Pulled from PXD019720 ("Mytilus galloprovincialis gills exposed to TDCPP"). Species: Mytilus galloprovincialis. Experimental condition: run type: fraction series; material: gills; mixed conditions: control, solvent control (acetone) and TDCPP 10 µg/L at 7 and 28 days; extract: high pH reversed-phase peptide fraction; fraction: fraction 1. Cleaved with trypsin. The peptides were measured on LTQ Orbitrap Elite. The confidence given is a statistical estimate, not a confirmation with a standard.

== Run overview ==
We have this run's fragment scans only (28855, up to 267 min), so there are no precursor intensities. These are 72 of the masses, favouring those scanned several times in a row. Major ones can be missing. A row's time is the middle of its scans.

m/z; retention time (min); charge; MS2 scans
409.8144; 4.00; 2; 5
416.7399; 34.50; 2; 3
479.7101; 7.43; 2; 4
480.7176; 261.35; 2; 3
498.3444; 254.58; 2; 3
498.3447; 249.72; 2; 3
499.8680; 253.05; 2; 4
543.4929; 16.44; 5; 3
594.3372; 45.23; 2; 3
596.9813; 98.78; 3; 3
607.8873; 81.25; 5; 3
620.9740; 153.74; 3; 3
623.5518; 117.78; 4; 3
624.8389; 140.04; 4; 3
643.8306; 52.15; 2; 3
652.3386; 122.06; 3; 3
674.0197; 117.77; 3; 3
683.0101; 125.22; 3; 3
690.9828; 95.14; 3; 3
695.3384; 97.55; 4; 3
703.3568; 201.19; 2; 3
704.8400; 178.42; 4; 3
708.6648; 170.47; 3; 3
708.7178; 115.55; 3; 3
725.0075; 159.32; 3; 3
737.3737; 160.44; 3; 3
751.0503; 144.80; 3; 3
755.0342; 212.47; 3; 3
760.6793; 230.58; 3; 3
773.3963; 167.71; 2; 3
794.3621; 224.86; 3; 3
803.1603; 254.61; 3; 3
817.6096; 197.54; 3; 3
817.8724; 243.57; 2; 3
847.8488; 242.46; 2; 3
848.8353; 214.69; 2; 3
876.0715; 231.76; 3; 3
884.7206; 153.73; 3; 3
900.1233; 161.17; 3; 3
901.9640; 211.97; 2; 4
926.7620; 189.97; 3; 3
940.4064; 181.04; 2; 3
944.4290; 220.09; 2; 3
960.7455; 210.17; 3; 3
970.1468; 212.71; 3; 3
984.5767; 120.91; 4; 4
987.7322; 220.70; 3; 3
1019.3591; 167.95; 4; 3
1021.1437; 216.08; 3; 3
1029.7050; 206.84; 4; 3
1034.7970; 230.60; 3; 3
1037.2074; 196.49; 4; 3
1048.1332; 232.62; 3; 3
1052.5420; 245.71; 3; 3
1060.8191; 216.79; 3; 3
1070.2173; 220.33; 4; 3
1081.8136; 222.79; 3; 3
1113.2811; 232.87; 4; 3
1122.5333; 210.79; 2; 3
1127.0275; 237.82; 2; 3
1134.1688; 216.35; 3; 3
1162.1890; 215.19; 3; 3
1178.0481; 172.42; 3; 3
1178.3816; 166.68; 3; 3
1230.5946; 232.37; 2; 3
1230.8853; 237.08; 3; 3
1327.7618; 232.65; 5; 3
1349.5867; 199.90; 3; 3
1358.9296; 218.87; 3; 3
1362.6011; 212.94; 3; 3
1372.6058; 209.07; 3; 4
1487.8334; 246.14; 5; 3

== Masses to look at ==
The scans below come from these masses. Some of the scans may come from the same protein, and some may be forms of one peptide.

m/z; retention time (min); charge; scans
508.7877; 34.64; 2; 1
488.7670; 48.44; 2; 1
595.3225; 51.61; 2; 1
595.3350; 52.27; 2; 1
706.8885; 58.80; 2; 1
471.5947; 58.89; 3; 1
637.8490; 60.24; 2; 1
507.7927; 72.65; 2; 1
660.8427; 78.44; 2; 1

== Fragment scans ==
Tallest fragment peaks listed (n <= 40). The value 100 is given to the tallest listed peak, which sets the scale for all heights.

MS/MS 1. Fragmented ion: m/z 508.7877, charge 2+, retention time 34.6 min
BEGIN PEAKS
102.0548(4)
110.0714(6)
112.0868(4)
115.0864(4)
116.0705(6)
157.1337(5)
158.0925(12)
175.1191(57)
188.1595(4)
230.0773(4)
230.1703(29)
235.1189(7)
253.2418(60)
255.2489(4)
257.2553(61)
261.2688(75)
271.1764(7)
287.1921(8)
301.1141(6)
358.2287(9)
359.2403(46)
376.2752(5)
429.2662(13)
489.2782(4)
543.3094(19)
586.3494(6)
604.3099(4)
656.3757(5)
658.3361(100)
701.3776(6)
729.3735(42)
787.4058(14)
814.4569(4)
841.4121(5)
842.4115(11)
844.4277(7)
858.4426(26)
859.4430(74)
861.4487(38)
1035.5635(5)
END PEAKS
Rank 1: [TMT6plex]-GAANDAIR
Certainty: 0.99
From: Receptor expression-enhancing protein (MGAL_10B019678, A0A8B6C295)
Assignments: 112.0868 Imm-R-NH3, 158.0925 y1-NH3, 175.1191 y1, 230.1703 cleaved tag, 271.1764 y2-NH3, 287.1921 b1, 301.1141 int. AND, 358.2287 b2, 359.2403 y3, 429.2662 b3, 543.3094 b4, 658.3361 b5, 701.3776 a6, 729.3735 b6

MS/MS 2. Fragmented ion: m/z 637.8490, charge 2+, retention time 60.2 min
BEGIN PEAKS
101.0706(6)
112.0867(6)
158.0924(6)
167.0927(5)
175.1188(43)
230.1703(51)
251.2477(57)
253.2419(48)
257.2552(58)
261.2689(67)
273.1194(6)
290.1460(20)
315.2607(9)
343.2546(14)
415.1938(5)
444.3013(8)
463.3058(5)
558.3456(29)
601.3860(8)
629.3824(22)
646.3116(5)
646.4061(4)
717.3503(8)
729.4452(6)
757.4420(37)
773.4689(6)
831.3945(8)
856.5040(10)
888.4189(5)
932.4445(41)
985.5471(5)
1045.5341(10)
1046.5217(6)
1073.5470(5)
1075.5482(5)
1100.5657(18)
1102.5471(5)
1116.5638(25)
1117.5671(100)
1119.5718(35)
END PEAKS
Rank 1: [TMT6plex]-ITNAQVEDR
Certainty: 0.99
From: Heparan sulfate proteoglycan 2 (Perlecan) (MGAL_10B066868, A0A8B6E7A6)
Assignments: 101.0706 Imm-Q, 112.0867 Imm-R-NH3, 158.0924 y1-NH3, 175.1188 y1, 230.1703 cleaved tag, 273.1194 y2-NH3, 290.1460 y2, 315.2607 a1, 343.2546 b1, 415.1938 int. TNAQ, 444.3013 b2, 558.3456 b3, 601.3860 a4, 629.3824 b4, 646.3116 y5, 717.3503 y6, 729.4452 a5, 757.4420 b5, 831.3945 y7, 856.5040 b6, 932.4445 y8, 985.5471 b7, 1100.5657 b8

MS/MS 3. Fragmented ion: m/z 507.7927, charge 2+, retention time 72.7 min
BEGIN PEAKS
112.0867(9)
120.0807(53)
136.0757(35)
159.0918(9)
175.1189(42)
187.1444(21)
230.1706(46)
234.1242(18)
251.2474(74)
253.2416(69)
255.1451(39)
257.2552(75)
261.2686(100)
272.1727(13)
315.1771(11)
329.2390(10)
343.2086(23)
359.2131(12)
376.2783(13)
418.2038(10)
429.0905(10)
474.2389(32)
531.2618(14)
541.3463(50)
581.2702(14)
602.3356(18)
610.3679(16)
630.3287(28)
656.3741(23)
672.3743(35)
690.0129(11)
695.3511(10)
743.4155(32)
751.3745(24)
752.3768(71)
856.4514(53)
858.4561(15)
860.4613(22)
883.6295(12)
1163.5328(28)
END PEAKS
Rank 1: [TMT6plex]-EN[Deamidated]GVLPR
Certainty: 0.99
From: Heparan sulfate proteoglycan 2 (Perlecan) (MGAL_10B066868, A0A8B6E7A6)
Assignments: 112.0867 Imm-R-NH3, 175.1189 y1, 230.1706 cleaved tag, 255.1451 y2-NH3, 272.1727 y2, 359.2131 b1, 474.2389 b2, 531.2618 b3, 541.3463 y5, 602.3356 a4, 630.3287 b4, 656.3741 y6, 743.4155 b5

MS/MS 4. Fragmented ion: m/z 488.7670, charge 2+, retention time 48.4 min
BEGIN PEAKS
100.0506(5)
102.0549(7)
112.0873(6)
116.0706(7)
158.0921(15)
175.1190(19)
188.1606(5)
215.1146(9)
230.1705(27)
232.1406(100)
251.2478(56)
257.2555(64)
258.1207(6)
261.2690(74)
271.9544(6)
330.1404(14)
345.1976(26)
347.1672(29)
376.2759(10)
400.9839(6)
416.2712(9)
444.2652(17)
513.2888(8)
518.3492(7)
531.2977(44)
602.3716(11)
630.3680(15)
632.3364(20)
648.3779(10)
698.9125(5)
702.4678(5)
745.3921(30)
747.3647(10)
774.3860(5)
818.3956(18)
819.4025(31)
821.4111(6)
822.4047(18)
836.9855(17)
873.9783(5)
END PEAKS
Rank 1: [TMT6plex]-DVSVN[Deamidated]GR
Certainty: 0.99
From: 60 kDa SS-A/Ro ribonucleoprotein (MGAL_10B028108, A0A8B6BMA9)
Assignments: 112.0873 Imm-R-NH3, 158.0921 y1-NH3, 175.1190 y1, 215.1146 y2-NH3, 230.1705 cleaved tag, 232.1406 y2, 330.1404 y3-NH3, 345.1976 b1, 347.1672 y3, 416.2712 a2, 444.2652 b2, 513.2888 b3-H2O, 531.2977 b3, 602.3716 a4, 630.3680 b4, 632.3364 y6, 745.3921 b5

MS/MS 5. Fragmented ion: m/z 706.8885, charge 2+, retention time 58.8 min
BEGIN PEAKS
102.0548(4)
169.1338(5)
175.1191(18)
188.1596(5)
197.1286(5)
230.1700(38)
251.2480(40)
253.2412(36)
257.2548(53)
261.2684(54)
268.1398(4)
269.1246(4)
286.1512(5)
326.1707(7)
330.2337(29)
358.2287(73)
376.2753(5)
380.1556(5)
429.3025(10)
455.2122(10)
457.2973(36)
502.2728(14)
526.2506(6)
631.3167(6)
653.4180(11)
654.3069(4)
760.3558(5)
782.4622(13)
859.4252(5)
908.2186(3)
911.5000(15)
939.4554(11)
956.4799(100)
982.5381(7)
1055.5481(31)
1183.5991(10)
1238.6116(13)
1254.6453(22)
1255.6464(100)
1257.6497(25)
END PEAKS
Rank 1: [TMT6plex]-QVPVEEAQQR
Certainty: 0.99
From: small monomeric GTPase (MGAL_10B004323, A0A8B6BL53)
Assignments: 102.0548 Imm-E, 169.1338 int. VP-CO, 175.1191 y1, 197.1286 int. VP, 230.1700 cleaved tag, 286.1512 y2-NH3, 326.1707 int. PVE, 330.2337 a1, 358.2287 b1, 429.3025 a2, 455.2122 int. PVEE, 457.2973 b2, 502.2728 y4, 526.2506 int. PVEEA, 631.3167 y5, 653.4180 b4, 654.3069 int. PVEEAQ, 760.3558 y6, 782.4622 b5, 859.4252 y7, 911.5000 b6, 939.4554 y8-NH3, 956.4799 y8, 982.5381 b7, 1055.5481 y9

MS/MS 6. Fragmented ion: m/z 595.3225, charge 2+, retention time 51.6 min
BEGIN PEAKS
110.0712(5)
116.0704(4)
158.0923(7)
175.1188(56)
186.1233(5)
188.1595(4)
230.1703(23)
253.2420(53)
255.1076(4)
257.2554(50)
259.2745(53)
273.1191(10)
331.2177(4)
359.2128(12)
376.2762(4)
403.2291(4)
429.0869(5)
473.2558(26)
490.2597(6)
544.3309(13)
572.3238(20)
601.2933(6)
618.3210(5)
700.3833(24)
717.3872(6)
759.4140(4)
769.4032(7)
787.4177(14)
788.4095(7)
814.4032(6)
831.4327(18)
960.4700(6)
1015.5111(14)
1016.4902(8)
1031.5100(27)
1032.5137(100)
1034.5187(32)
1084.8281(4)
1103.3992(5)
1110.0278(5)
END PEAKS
Rank 1: [TMT6plex]-ENVQSIDR
Certainty: 0.99
From: 60 kDa SS-A/Ro ribonucleoprotein (MGAL_10B028108, A0A8B6BMA9)
Assignments: 158.0923 y1-NH3, 175.1188 y1, 230.1703 cleaved tag, 273.1191 y2-NH3, 331.2177 a1, 359.2128 b1, 403.2291 y3, 473.2558 b2, 490.2597 y4, 544.3309 a3, 572.3238 b3, 601.2933 y5-NH3, 618.3210 y5, 700.3833 b4, 717.3872 y6, 769.4032 b5-H2O, 787.4177 b5, 814.4032 y7-NH3, 831.4327 y7

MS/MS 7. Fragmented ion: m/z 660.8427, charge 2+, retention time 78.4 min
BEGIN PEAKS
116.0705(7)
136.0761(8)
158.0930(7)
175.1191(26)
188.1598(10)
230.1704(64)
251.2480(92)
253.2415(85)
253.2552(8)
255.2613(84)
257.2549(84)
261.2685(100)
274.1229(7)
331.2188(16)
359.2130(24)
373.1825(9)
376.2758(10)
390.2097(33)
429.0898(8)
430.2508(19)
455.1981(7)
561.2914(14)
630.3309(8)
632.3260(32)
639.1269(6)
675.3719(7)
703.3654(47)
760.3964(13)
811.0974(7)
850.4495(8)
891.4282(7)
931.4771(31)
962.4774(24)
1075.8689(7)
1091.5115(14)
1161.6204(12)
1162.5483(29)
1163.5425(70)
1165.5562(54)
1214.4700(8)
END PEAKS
Rank 1: [TMT6plex]-EAMAAIDNTR
Certainty: 0.99
From: DJ-1/PfpI domain-containing protein (MGAL_10B009790, A0A8B6DHR2)
Assignments: 158.0930 y1-NH3, 175.1191 y1, 230.1704 cleaved tag, 274.1229 int. AMA, 331.2188 a1, 359.2130 b1, 373.1825 y3-NH3, 390.2097 y3, 430.2508 b2, 561.2914 b3, 632.3260 b4, 675.3719 a5, 703.3654 b5, 760.3964 y7, 891.4282 y8, 931.4771 b7, 962.4774 y9

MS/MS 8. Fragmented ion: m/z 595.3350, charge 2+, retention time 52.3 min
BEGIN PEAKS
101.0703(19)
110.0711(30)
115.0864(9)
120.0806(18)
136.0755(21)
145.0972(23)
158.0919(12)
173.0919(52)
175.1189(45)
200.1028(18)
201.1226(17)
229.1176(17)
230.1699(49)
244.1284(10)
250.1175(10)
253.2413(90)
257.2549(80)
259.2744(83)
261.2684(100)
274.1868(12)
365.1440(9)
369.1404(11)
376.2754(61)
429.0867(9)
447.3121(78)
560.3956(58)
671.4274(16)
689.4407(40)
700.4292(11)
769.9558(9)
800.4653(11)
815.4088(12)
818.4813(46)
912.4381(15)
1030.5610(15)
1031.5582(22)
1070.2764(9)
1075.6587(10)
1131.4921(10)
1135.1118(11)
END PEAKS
Rank 1: TAAQEELAK[TMT6plex]
Certainty: 0.99
From: ODAD1 central coiled coil region domain-containing protein (MGAL_10B011298, A0A8B6CX54)
Assignments: 101.0703 Imm-Q, 145.0972 a2, 173.0919 b2, 230.1699 cleaved tag, 244.1284 b3, 376.2754 y1, 447.3121 y2, 560.3956 y3, 671.4274 y4-H2O, 689.4407 y4, 800.4653 y5-H2O, 818.4813 y5

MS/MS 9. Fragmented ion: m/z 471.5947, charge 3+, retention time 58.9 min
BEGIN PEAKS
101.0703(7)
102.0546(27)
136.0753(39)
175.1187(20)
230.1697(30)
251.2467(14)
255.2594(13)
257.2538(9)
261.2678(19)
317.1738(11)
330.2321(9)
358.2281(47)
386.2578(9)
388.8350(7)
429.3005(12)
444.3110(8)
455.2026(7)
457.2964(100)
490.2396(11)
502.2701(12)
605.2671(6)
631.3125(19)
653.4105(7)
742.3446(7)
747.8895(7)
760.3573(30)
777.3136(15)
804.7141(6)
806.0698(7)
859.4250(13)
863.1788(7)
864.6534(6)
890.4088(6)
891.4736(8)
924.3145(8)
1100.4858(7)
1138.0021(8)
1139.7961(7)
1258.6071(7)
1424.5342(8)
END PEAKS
Same neutral mass as scan 5, at another charge and at about the same time. The peaks in common include scan 5's b1, b2, b4, y1, y4, y5, y6 and y7.
Rank 1: [TMT6plex]-QVPVEEAQQR
Certainty: 0.99
From: small monomeric GTPase (MGAL_10B004323, A0A8B6BL53)
Assignments: 101.0703 Imm-Q, 102.0546 Imm-E, 175.1187 y1, 230.1697 cleaved tag, 330.2321 a1, 358.2281 b1, 429.3005 a2, 457.2964 b2, 502.2701 y4, 631.3125 y5, 653.4105 b4, 742.3446 y6-H2O, 760.3573 y6, 859.4250 y7

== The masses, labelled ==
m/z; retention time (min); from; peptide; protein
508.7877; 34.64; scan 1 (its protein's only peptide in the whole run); [TMT6plex]-GAANDAIR; Receptor expression-enhancing protein (A0A8B6C295) (rests on one peptide)
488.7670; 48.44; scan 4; [TMT6plex]-DVSVN[Deamidated]GR; 60 kDa SS-A/Ro ribonucleoprotein (A0A8B6BMA9)
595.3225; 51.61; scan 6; [TMT6plex]-ENVQSIDR; 60 kDa SS-A/Ro ribonucleoprotein (A0A8B6BMA9)
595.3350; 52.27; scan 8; TAAQEELAK[TMT6plex]; ODAD1 central coiled coil region domain-containing protein (A0A8B6CX54)
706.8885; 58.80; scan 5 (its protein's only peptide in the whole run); [TMT6plex]-QVPVEEAQQR; small monomeric GTPase (A0A8B6BL53) (rests on one peptide)
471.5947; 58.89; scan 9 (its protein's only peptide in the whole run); [TMT6plex]-QVPVEEAQQR; small monomeric GTPase (A0A8B6BL53) (rests on one peptide)
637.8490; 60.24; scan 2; [TMT6plex]-ITNAQVEDR; Heparan sulfate proteoglycan 2 (Perlecan) (A0A8B6E7A6)
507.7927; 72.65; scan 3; [TMT6plex]-EN[Deamidated]GVLPR; Heparan sulfate proteoglycan 2 (Perlecan) (A0A8B6E7A6)
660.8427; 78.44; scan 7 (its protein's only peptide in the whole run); [TMT6plex]-EAMAAIDNTR; DJ-1/PfpI domain-containing protein (A0A8B6DHR2) (rests on one peptide)

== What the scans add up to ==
- Scans 2 and 3: 2 peptides of Heparan sulfate proteoglycan 2 (Perlecan) (MGAL_10B066868, A0A8B6E7A6). These scans cover residues 316-324 and 746-752 of its 1704 residues.
- Scans 4 and 6: 2 peptides of 60 kDa SS-A/Ro ribonucleoprotein (MGAL_10B028108, A0A8B6BMA9). These scans cover residues 64-71 and 87-93 of its 551 residues.